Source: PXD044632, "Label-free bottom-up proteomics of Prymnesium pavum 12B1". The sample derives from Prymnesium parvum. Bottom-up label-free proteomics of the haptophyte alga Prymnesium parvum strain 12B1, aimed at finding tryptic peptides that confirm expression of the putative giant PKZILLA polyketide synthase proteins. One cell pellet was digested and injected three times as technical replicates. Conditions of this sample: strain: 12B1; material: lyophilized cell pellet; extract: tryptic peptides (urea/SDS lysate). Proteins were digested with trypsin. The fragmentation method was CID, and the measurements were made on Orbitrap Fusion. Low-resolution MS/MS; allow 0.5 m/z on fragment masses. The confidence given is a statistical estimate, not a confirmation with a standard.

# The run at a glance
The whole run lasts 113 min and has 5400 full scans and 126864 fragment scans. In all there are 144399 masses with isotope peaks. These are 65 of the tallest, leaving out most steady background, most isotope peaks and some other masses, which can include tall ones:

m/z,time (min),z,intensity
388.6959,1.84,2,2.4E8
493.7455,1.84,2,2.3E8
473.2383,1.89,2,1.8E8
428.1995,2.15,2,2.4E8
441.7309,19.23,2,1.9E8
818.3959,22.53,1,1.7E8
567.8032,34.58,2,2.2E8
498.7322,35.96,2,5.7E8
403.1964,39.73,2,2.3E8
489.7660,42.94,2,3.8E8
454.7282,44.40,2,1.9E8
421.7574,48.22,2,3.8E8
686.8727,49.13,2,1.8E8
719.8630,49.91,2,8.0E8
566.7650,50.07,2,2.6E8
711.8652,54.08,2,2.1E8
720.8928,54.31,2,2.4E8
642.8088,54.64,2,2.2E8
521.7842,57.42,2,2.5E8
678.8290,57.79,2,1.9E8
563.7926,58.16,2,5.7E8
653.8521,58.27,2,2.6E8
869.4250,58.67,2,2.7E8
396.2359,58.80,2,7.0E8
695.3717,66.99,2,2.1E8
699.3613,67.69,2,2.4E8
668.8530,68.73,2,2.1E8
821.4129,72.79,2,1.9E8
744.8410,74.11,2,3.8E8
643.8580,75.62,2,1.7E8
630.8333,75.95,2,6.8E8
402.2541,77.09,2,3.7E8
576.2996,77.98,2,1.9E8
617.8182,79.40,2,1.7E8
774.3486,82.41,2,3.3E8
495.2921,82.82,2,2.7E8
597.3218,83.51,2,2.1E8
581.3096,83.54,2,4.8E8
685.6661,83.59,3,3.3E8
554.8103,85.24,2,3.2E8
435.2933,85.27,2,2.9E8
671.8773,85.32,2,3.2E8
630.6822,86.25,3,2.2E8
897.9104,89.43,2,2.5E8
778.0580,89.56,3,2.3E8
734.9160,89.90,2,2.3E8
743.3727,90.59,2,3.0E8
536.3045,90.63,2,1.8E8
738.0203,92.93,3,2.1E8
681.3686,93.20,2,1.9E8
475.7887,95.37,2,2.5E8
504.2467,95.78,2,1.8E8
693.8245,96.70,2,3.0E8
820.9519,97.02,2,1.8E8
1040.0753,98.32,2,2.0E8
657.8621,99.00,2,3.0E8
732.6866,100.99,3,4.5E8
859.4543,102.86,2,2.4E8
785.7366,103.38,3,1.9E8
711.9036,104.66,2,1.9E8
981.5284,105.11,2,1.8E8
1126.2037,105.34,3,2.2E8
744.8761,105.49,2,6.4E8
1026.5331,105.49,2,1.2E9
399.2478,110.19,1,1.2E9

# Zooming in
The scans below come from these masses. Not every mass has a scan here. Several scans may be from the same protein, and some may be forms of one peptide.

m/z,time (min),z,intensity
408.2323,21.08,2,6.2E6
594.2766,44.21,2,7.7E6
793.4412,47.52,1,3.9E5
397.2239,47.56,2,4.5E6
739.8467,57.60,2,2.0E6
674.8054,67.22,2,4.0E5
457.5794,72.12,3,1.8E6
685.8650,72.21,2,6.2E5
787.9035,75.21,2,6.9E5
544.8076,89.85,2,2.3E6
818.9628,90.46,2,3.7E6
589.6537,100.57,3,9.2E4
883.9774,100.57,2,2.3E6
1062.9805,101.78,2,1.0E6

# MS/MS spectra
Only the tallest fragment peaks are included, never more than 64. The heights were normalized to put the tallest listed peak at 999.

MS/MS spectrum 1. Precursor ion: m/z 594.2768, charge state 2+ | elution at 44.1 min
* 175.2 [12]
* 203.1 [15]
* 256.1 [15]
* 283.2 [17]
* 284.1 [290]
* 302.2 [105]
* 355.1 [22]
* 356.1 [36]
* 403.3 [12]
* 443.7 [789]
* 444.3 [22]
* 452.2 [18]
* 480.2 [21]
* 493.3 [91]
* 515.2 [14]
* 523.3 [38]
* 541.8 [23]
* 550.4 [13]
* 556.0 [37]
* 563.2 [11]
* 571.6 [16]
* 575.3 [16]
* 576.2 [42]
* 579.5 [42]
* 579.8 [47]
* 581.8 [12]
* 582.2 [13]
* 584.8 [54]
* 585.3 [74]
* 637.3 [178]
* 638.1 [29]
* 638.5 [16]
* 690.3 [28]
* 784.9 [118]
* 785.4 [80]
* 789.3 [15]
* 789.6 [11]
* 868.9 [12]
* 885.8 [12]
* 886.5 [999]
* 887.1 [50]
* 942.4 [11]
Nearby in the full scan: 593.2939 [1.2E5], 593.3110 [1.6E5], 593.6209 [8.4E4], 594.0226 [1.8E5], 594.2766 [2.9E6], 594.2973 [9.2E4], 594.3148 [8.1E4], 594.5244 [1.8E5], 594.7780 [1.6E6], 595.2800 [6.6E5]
Sequences that fit: {"DSVPVDDDVAR": "firm"}
Source protein: 4-hydroxy-3-methylbut-2-en-1-yl diphosphate synthase (ferredoxin), chloroplastic (AB1Y20_000361, A0AB34K8B9)
Explained peaks: 886.5 [y8], 443.7 [y8^2], 284.1 [b3-H2O], 302.2 [b3], 493.3 [y9^2], 690.3 [y6], 480.2 [b5-H2O]

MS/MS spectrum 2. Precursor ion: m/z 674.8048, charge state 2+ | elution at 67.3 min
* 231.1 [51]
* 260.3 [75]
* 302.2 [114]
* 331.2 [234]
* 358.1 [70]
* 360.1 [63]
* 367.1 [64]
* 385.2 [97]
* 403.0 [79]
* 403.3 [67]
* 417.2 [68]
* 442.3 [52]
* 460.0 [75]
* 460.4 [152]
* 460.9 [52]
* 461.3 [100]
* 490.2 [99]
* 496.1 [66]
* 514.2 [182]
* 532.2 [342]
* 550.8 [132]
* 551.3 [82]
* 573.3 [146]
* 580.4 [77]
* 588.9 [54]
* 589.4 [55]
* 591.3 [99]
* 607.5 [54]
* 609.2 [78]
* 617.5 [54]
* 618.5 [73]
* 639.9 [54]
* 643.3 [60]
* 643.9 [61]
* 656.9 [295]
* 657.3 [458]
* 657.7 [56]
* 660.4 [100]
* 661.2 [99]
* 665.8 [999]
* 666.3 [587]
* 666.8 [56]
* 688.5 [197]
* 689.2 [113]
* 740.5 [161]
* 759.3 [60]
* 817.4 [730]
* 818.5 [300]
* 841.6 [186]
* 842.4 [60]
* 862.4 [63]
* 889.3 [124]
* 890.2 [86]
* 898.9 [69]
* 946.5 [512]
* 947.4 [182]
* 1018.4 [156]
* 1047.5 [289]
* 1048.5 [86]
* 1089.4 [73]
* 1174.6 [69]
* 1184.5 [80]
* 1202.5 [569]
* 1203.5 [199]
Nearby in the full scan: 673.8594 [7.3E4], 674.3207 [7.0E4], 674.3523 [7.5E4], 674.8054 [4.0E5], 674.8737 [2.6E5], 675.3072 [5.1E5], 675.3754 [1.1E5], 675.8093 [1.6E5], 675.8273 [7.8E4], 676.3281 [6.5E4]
Sequences that fit: {"GDETEEDLEALK": "firm"}
Source protein: 4-hydroxy-3-methylbut-2-en-1-yl diphosphate synthase (ferredoxin), chloroplastic (AB1Y20_000361, A0AB34K8B9)
Explained peaks: 665.8 [precursor-H2O^2], 817.4 [y7], 1202.5 [b11], 946.5 [y8], 532.2 [b5], 818.5 [y7 M+1], 1047.5 [y9], 331.2 [y3], 1203.5 [b11 M+1], 688.5 [y6], 514.2 [b5-H2O], 947.4 [y8 M+1], 1018.4 [b9], 460.4 [y4], 573.3 [y5], 889.3 [b8], 302.2 [b3], 385.2 [b4-H2O], 890.2 [b8 M+1], 1048.5 [y9 M+1], 1184.5 [b11-H2O], 260.3 [y2], 1089.4 [b10], 1174.6 [a11], 403.3 [b4], 759.3 [b7-NH3], 643.3 [b6-H2O], 588.9 [y10^2], 442.3 [y4-H2O]

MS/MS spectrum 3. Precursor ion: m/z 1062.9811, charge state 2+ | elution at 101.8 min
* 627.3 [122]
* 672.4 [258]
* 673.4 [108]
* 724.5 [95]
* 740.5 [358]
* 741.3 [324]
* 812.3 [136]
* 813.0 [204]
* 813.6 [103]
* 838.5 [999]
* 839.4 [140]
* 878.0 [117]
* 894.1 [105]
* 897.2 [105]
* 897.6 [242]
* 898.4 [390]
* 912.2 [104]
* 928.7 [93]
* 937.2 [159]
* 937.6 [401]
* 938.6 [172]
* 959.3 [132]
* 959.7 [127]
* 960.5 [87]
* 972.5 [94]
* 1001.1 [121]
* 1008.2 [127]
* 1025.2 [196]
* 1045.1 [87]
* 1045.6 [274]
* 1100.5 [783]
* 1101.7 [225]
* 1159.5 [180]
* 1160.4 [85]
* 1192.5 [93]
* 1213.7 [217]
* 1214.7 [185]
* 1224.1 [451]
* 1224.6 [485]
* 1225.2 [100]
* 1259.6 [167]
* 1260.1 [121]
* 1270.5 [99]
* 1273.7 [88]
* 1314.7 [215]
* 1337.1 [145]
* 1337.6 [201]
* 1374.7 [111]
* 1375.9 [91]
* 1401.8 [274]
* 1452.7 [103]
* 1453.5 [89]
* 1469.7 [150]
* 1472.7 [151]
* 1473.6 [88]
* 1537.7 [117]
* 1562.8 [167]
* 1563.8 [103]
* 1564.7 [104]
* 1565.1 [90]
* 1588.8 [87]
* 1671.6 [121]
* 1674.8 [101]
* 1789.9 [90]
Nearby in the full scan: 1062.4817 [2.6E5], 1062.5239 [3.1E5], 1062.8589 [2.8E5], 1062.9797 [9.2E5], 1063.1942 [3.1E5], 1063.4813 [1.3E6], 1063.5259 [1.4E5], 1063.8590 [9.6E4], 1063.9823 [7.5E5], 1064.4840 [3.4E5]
Sequences that fit: {"YDGDSDASTLYVGYEALASK": "good"}
Source protein: Pyruvate kinase (AB1Y20_016276, A0AB34IEQ0)
Explained peaks: 838.5 [y8], 1100.5 [y10], 937.6 [y9], 1401.8 [y13], 1101.7 [y10 M+1], 1213.7 [y11], 1314.7 [y12], 1214.7 [y11 M+1], 938.6 [y9 M+1], 1472.7 [y14], 839.4 [y8 M+1], 912.2 [b9], 1674.8 [y16], 724.5 [b7], 1789.9 [y17], 1473.6 [y14 M+1]

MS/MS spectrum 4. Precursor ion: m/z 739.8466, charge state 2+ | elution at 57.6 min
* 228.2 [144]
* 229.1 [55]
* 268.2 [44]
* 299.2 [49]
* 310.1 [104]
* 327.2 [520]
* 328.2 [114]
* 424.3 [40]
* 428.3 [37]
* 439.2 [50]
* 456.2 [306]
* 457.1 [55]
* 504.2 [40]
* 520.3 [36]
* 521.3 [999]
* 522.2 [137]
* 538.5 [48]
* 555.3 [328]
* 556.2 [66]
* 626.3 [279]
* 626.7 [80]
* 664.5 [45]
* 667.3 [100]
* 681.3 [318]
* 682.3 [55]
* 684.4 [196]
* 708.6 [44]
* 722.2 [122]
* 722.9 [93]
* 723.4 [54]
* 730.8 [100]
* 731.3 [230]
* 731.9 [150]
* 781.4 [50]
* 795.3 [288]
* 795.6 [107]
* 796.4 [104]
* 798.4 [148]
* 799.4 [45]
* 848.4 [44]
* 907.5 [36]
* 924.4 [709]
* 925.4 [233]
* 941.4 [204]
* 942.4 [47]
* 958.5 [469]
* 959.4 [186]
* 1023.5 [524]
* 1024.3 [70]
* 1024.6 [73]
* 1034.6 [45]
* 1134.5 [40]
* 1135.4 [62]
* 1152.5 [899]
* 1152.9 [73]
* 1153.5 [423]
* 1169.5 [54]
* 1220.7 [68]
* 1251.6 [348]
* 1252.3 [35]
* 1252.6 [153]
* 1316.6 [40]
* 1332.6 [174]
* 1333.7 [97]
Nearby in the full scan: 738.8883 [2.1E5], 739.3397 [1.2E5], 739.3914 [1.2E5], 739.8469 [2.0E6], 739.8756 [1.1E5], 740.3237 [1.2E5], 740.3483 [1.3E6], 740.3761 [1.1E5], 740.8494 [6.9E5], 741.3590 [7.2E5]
Sequences that fit: {"NLVEVENC(+57.02)PNYK": "firm"}
Source protein: NAD(P)-binding domain-containing protein (AB1Y20_022834, A0AB34JEV9)
Explained peaks: 521.3 [y4], 1152.5 [y9], 924.4 [y7], 1023.5 [y8], 327.2 [b3], 958.5 [b8], 1251.6 [y10], 555.3 [b5], 681.3 [y5], 456.2 [b4], 795.3 [y6], 626.3 [y10^2], 925.4 [y7 M+1], 941.4 [b8-NH3], 684.4 [b6], 959.4 [b8 M+1], 1332.6 [b11], 798.4 [b7], 228.2 [b2], 522.2 [y4 M+1], 310.1 [y2 or b3-NH3], 730.8 [precursor-H2O^2], 667.3 [b6-NH3], 1333.7 [b11 M+1], 556.2 [b5 M+1], 1135.4 [y9-NH3], 457.1 [b4 M+1], 682.3 [y5 M+1], 1169.5 [b10], 439.2 [b4-NH3], 781.4 [b7-NH3], 299.2 [a3], 942.4 [b8-NH3 M+1], 799.4 [b7 M+1], 424.3 [y3], 1134.5 [y9-H2O], 504.2 [y4-NH3], 428.3 [a4]

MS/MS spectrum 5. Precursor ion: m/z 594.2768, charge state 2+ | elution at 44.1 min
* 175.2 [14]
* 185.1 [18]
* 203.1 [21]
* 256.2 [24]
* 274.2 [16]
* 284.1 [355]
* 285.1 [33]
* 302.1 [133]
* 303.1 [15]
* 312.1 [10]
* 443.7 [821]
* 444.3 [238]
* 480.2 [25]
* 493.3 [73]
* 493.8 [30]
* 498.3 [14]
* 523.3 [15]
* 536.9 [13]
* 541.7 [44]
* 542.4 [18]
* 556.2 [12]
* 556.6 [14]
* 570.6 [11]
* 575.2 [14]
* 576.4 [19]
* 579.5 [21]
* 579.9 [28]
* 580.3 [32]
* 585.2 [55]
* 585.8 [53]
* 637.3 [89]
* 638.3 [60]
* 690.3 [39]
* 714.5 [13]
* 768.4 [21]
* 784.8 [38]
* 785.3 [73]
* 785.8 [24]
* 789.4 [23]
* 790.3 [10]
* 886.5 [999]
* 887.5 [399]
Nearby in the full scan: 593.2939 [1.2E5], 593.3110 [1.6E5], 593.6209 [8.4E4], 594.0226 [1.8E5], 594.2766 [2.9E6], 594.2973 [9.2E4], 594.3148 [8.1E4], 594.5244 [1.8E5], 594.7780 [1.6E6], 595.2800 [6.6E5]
The same precursor as scan 1 and at about the same time. The peaks in common include that scan's b3, y6, y8, y8^2 and y9^2.
Sequences that fit: {"DSVPVDDDVAR": "firm"}
Source protein: 4-hydroxy-3-methylbut-2-en-1-yl diphosphate synthase (ferredoxin), chloroplastic (AB1Y20_000361, A0AB34K8B9)
Explained peaks: 886.5 [y8], 443.7 [y8^2], 887.5 [y8 M+1], 284.1 [b3-H2O], 302.1 [b3], 493.3 [y9^2], 690.3 [y6], 480.2 [b5-H2O], 789.4 [y7], 203.1 [b2], 498.3 [b5], 790.3 [y7 M+1]

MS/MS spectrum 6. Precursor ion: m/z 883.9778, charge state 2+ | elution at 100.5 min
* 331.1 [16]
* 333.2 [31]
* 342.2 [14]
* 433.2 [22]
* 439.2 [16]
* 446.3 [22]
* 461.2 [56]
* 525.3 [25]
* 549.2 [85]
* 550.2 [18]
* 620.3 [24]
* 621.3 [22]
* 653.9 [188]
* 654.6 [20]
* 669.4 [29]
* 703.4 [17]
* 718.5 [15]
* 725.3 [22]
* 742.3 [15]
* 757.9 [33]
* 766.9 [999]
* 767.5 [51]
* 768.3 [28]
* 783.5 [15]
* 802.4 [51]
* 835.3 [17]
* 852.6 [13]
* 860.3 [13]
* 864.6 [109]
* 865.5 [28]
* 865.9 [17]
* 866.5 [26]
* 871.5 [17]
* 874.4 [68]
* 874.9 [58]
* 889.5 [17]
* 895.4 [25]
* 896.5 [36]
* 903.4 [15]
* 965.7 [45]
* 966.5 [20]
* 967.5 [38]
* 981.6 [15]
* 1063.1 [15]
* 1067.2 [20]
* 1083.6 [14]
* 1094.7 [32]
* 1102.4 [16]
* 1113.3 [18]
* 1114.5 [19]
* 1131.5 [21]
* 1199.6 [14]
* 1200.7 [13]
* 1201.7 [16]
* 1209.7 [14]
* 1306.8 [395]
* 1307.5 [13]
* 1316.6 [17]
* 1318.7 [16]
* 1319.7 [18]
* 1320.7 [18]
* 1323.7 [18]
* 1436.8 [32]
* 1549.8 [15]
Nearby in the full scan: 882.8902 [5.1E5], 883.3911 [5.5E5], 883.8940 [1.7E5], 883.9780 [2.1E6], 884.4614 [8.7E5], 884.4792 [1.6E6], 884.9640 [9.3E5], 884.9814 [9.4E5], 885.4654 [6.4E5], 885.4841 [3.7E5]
Sequences that fit: {"YAPEPDETPLPLIIAK": "firm"}
Source protein: Pyruvate kinase (AB1Y20_016276, A0AB34IEQ0)
Explained peaks: 766.9 [y14^2], 1306.8 [y12], 653.9 [y12^2], 864.6 [y8], 461.2 [b4], 767.5 [y7], 965.7 [y9], 1094.7 [y10], 1436.8 [b13], 865.5 [y8 M+1], 433.2 [a4], 654.6 [y6], 966.5 [y9 M+1], 1323.7 [b12], 903.4 [b8]

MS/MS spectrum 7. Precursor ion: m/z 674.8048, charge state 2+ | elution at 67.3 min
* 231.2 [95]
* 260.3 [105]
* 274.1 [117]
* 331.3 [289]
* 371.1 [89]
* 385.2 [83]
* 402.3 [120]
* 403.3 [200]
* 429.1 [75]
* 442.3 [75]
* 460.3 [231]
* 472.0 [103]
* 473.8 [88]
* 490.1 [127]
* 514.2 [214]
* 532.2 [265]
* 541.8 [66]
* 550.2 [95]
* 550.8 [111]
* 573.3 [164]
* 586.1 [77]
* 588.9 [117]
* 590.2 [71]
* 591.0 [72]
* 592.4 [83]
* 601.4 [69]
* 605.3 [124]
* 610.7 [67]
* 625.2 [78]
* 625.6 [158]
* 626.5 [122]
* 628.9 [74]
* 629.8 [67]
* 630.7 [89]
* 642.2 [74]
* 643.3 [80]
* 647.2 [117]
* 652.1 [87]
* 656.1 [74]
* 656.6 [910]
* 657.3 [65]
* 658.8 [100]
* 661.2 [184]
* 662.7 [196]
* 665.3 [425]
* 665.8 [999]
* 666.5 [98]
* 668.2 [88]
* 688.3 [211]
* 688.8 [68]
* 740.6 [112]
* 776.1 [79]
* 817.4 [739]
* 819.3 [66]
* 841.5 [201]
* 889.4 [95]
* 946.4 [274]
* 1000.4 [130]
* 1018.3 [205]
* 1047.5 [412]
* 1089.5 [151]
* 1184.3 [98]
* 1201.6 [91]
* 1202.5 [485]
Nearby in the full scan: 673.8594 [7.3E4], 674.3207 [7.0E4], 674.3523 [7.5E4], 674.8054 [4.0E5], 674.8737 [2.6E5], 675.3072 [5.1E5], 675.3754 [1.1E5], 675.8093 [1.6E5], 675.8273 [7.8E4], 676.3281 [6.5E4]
Same precursor as scan 2 and at about the same time. The peaks in common include that scan's y3, y4, y5, y6, y7, y8, y9 and y10^2.
Sequences that fit: {"GDETEEDLEALK": "firm"}
Source protein: 4-hydroxy-3-methylbut-2-en-1-yl diphosphate synthase (ferredoxin), chloroplastic (AB1Y20_000361, A0AB34K8B9)
Explained peaks: 665.8 [precursor-H2O^2], 817.4 [y7], 1202.5 [b11], 1047.5 [y9], 331.3 [y3], 946.4 [y8], 532.2 [b5], 460.3 [y4], 514.2 [b5-H2O], 688.3 [y6], 1018.3 [b9], 661.2 [b6], 573.3 [y5], 1089.5 [b10], 1000.4 [b9-H2O], 274.1 [a3], 588.9 [y10^2], 260.3 [y2], 889.4 [b8], 473.8 [y8^2], 643.3 [b6-H2O], 776.1 [b7], 442.3 [y4-H2O]

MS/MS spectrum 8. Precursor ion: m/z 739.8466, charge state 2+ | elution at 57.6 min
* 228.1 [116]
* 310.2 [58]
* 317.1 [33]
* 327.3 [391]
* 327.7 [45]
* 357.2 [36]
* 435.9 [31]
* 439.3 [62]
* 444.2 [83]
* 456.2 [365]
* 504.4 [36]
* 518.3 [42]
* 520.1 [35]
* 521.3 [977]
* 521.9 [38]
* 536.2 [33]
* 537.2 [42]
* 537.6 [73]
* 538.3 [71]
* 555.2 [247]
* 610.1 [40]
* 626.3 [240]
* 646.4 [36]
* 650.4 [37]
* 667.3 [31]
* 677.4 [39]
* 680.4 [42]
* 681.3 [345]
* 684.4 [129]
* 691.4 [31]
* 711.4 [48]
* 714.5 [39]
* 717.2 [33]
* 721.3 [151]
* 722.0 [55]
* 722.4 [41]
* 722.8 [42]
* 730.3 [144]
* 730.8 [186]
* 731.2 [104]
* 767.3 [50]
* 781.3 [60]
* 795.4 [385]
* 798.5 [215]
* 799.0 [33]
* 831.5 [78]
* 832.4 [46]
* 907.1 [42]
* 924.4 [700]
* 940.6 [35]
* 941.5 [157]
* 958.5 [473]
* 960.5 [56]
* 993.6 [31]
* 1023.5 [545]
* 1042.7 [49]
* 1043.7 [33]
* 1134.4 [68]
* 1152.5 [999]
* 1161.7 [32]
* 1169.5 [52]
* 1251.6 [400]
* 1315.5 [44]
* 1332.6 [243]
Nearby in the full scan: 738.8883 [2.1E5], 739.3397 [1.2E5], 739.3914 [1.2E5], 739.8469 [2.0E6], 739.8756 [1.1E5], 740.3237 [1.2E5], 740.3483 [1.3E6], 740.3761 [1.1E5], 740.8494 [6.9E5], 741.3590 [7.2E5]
Same precursor as scan 4 and at about the same time. The peaks in common include scan 4's y4, y5, y6, y7, y8, y9, y10 and y10^2.
Sequences that fit: {"NLVEVENC(+57.02)PNYK": "firm"}
Source protein: NAD(P)-binding domain-containing protein (AB1Y20_022834, A0AB34JEV9)
Explained peaks: 1152.5 [y9], 521.3 [y4], 924.4 [y7], 1023.5 [y8], 958.5 [b8], 1251.6 [y10], 327.3 [b3], 795.4 [y6], 456.2 [b4], 681.3 [y5], 555.2 [b5], 1332.6 [b11], 626.3 [y10^2], 798.5 [b7], 730.8 [precursor-H2O^2], 941.5 [b8-NH3], 684.4 [b6], 228.1 [b2], 538.3 [b5-NH3], 439.3 [b4-NH3], 1169.5 [b10], 1315.5 [b11-NH3], 940.6 [b8-H2O], 667.3 [b6-NH3]

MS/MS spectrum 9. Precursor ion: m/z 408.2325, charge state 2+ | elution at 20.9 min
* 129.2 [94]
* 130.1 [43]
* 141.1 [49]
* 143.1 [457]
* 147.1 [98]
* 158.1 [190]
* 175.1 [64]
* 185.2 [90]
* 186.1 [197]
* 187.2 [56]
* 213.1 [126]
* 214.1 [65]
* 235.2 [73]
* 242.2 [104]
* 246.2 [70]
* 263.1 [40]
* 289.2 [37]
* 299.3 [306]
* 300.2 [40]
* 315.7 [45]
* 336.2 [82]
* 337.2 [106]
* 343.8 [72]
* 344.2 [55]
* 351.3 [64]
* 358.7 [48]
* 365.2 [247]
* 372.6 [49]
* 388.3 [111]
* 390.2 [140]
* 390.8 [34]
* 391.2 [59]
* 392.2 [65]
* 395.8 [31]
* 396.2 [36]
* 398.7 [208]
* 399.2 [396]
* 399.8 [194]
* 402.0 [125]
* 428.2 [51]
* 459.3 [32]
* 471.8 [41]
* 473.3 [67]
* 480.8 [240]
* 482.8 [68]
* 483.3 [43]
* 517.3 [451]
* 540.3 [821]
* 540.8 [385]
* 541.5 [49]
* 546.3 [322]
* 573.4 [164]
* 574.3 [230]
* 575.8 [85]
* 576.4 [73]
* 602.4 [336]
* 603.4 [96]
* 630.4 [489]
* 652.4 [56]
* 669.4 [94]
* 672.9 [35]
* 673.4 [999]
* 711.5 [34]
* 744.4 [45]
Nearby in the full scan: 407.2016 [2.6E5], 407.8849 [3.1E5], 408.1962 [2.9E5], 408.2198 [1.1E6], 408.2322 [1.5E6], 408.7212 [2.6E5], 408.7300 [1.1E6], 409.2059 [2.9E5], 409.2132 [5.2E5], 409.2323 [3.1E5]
Sequences that fit: {"AAAENIVK": "fair"}
Source protein: NAD(P)-binding domain-containing protein (AB1Y20_022834, A0AB34JEV9), if the peptide is right
Explained peaks: 673.4 [y6], 143.1 [b2], 399.2 [precursor-H2O^2], 602.4 [y5], 186.1 [a3], 337.2 [y6^2], 147.1 [y1], 603.4 [y5 M+1], 129.2 [y1-H2O], 669.4 [b7], 246.2 [y2], 473.3 [y4], 652.4 [b7-NH3], 744.4 [y7]

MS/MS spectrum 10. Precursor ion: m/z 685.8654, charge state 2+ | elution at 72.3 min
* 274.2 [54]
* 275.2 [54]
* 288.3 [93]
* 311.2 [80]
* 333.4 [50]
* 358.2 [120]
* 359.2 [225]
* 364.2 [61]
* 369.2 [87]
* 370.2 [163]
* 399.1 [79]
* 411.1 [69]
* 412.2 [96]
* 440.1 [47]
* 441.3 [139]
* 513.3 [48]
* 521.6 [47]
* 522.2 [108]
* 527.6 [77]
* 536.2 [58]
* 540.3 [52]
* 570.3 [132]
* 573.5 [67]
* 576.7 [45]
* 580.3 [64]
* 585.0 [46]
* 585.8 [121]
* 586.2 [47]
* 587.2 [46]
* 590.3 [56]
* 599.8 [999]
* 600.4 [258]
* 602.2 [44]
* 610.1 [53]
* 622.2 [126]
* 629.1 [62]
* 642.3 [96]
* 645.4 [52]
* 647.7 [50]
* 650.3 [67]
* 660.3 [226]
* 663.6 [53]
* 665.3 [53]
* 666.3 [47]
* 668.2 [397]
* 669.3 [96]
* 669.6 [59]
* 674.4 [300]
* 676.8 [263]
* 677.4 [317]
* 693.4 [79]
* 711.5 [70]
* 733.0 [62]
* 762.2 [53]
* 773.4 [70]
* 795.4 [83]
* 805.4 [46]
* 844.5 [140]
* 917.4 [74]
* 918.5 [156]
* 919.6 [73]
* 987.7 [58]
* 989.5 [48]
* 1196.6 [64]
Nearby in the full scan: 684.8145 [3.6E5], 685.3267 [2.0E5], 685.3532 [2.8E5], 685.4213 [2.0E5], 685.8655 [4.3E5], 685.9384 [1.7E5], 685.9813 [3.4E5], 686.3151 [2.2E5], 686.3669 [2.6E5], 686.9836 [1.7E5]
Sequences that fit: {"ATPEGAALSDAIVR": "firm"}
Source protein: Carboxylic ester hydrolase (AB1Y20_002173, A0AB34JAC7)
Explained peaks: 599.8 [y12^2], 676.8 [precursor-H2O^2], 660.3 [y6], 370.2 [y3-NH3], 844.5 [y8], 441.3 [y4-NH3], 570.3 [a7], 642.3 [y6-H2O], 369.2 [y3-H2O], 693.4 [b8-H2O], 399.1 [b4], 773.4 [y7], 711.5 [b8], 650.3 [y13^2], 573.5 [y5], 580.3 [b7-H2O], 1196.6 [b13], 274.2 [y2]

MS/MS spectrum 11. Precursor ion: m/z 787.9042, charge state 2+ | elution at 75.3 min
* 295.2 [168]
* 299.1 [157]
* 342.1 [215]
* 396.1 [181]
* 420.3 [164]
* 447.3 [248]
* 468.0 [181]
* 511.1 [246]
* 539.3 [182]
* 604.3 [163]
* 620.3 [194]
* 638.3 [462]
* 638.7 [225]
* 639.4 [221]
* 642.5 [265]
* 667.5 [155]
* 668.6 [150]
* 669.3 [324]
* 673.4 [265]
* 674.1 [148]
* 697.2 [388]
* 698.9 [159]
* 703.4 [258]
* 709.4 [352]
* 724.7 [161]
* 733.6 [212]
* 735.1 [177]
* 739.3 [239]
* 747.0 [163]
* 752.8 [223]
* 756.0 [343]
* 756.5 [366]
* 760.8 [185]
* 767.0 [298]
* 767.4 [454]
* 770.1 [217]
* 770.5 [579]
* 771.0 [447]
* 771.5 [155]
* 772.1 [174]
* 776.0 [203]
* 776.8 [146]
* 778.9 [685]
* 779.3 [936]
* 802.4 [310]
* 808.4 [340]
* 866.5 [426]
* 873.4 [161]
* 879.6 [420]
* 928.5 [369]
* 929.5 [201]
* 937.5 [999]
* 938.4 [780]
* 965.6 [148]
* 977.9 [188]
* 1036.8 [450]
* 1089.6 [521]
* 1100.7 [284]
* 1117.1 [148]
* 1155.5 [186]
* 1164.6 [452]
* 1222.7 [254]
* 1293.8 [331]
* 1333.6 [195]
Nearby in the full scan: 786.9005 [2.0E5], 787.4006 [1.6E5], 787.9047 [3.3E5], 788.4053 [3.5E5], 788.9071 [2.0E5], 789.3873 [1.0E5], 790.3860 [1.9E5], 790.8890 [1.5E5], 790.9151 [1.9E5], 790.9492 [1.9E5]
Sequences that fit: {"APIEGAVAVM(+15.99)SLSDAK": "firm"}
Source protein: 4-hydroxy-3-methylbut-2-en-1-yl diphosphate synthase (ferredoxin), chloroplastic (AB1Y20_000361, A0AB34K8B9)
Explained peaks: 937.5 [y9], 779.3 [precursor-H2O^2], 638.3 [b7], 767.4 [y7], 1164.6 [y12], 1036.8 [y10], 866.5 [y8], 709.4 [b8], 808.4 [b9], 1293.8 [y13], 620.3 [y6 or b7-H2O], 1155.5 [b12], 539.3 [b6], 468.0 [b5], 420.3 [y4]

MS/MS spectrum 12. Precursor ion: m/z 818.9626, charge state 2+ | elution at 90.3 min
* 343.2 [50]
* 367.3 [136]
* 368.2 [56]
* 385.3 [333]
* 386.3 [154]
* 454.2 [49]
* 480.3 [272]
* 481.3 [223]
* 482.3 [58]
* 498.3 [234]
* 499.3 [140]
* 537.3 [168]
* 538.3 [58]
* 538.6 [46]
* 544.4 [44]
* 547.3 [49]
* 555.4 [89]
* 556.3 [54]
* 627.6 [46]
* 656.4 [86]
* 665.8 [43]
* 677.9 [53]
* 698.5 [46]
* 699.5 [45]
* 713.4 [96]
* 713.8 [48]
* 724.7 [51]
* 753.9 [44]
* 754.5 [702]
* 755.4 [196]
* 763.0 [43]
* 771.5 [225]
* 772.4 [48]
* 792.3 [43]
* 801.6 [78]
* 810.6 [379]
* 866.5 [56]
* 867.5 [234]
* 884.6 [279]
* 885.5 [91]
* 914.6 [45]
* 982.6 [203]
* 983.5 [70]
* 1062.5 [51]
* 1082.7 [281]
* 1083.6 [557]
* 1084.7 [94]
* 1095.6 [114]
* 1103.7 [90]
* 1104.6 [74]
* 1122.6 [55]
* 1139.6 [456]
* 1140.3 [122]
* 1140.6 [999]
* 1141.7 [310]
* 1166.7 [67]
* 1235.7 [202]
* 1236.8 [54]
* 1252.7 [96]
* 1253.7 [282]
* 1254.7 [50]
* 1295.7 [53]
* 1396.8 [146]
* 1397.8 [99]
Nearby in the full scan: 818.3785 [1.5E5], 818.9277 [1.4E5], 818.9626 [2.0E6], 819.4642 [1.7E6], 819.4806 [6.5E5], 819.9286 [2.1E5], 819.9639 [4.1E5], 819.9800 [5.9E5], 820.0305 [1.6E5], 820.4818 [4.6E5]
Sequences that fit: {"LVATIGPASEAELPLR": "firm"}
Source protein: Pyruvate kinase (AB1Y20_016276, A0AB34IEQ0)
Explained peaks: 1139.6 [y11], 385.3 [y3 or b4], 1082.7 [y10], 480.3 [b5-H2O or y4-H2O], 498.3 [y4 or b5], 1235.7 [y12-NH3], 537.3 [b6-H2O], 367.3 [b4-H2O or y3-H2O], 713.4 [y14^2], 1252.7 [y12 or b13], 555.4 [b6], 538.3 [b6-H2O M+1], 1236.8 [y12-NH3 M+1], 698.5 [y6], 914.6 [y8]

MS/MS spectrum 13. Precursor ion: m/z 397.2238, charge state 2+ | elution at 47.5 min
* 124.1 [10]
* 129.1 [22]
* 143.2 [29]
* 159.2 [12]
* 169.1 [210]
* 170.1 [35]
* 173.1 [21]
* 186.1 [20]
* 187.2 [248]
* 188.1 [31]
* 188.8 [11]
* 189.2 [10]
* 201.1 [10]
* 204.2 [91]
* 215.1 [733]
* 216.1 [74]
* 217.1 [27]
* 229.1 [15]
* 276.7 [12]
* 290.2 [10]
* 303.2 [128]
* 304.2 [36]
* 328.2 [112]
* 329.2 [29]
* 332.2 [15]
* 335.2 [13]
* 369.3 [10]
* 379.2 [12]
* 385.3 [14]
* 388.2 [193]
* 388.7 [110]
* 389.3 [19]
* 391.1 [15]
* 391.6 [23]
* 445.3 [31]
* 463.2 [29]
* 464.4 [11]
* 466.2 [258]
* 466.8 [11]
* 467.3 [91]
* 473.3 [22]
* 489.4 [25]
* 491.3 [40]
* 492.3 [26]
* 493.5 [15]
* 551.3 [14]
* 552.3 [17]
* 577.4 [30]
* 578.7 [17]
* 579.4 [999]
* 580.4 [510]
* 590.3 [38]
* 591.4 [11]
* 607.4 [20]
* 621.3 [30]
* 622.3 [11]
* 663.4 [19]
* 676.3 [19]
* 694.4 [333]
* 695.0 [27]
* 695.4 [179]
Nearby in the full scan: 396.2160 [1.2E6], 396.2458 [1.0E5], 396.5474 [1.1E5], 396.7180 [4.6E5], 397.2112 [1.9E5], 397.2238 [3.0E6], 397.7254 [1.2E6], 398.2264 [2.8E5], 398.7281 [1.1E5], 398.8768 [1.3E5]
Sequences that fit: {"VDLYVGK": "firm"}
Source protein: 4-hydroxy-3-methylbut-2-en-1-yl diphosphate synthase (ferredoxin), chloroplastic (AB1Y20_000361, A0AB34K8B9)
Explained peaks: 579.4 [y5], 215.1 [b2], 580.4 [y5 M+1], 694.4 [y6], 466.2 [y4], 187.2 [a2 or y2-NH3], 388.2 [precursor-H2O^2], 303.2 [y3], 328.2 [b3], 204.2 [y2], 491.3 [b4], 590.3 [b5], 463.2 [a4], 129.1 [y1-H2O], 473.3 [b4-H2O], 186.1 [y2-H2O], 591.4 [b5 M+1]

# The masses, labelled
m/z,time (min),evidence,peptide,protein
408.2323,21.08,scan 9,AAAENIVK (uncertain),"NAD(P)-binding domain-containing protein (A0AB34JEV9), if the peptide is right"
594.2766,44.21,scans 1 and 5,DSVPVDDDVAR,"4-hydroxy-3-methylbut-2-en-1-yl diphosphate synthase (ferredoxin), chloroplastic (A0AB34K8B9)"
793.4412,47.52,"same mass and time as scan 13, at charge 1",VDLYVGK,"4-hydroxy-3-methylbut-2-en-1-yl diphosphate synthase (ferredoxin), chloroplastic (A0AB34K8B9)"
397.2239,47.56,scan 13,VDLYVGK,"4-hydroxy-3-methylbut-2-en-1-yl diphosphate synthase (ferredoxin), chloroplastic (A0AB34K8B9)"
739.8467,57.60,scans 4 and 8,NLVEVENC(+57.02)PNYK,NAD(P)-binding domain-containing protein (A0AB34JEV9)
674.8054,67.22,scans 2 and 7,GDETEEDLEALK,"4-hydroxy-3-methylbut-2-en-1-yl diphosphate synthase (ferredoxin), chloroplastic (A0AB34K8B9)"
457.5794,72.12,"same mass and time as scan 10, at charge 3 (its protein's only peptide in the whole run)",ATPEGAALSDAIVR,Carboxylic ester hydrolase (A0AB34JAC7) (rests on one peptide)
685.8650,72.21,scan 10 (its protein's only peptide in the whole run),ATPEGAALSDAIVR,Carboxylic ester hydrolase (A0AB34JAC7) (rests on one peptide)
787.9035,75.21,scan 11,APIEGAVAVM(+15.99)SLSDAK,"4-hydroxy-3-methylbut-2-en-1-yl diphosphate synthase (ferredoxin), chloroplastic (A0AB34K8B9)"
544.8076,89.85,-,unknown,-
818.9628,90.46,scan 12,LVATIGPASEAELPLR,Pyruvate kinase (A0AB34IEQ0)
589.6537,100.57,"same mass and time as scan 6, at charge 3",YAPEPDETPLPLIIAK,Pyruvate kinase (A0AB34IEQ0)
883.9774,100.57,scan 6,YAPEPDETPLPLIIAK,Pyruvate kinase (A0AB34IEQ0)
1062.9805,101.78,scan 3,YDGDSDASTLYVGYEALASK,Pyruvate kinase (A0AB34IEQ0)

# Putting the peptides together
- Scans 1, 2, 5, 7, 11 and 13: 4 peptides of 4-hydroxy-3-methylbut-2-en-1-yl diphosphate synthase (ferredoxin), chloroplastic (AB1Y20_000361, A0AB34K8B9). These scans cover residues 452-462, 485-500, 517-528 and 694-700 of its 743 residues.
- Scans 3, 6 and 12: 3 peptides of Pyruvate kinase (AB1Y20_016276, A0AB34IEQ0). These scans cover residues 30-45, 128-147 and 245-260 of its 527 residues.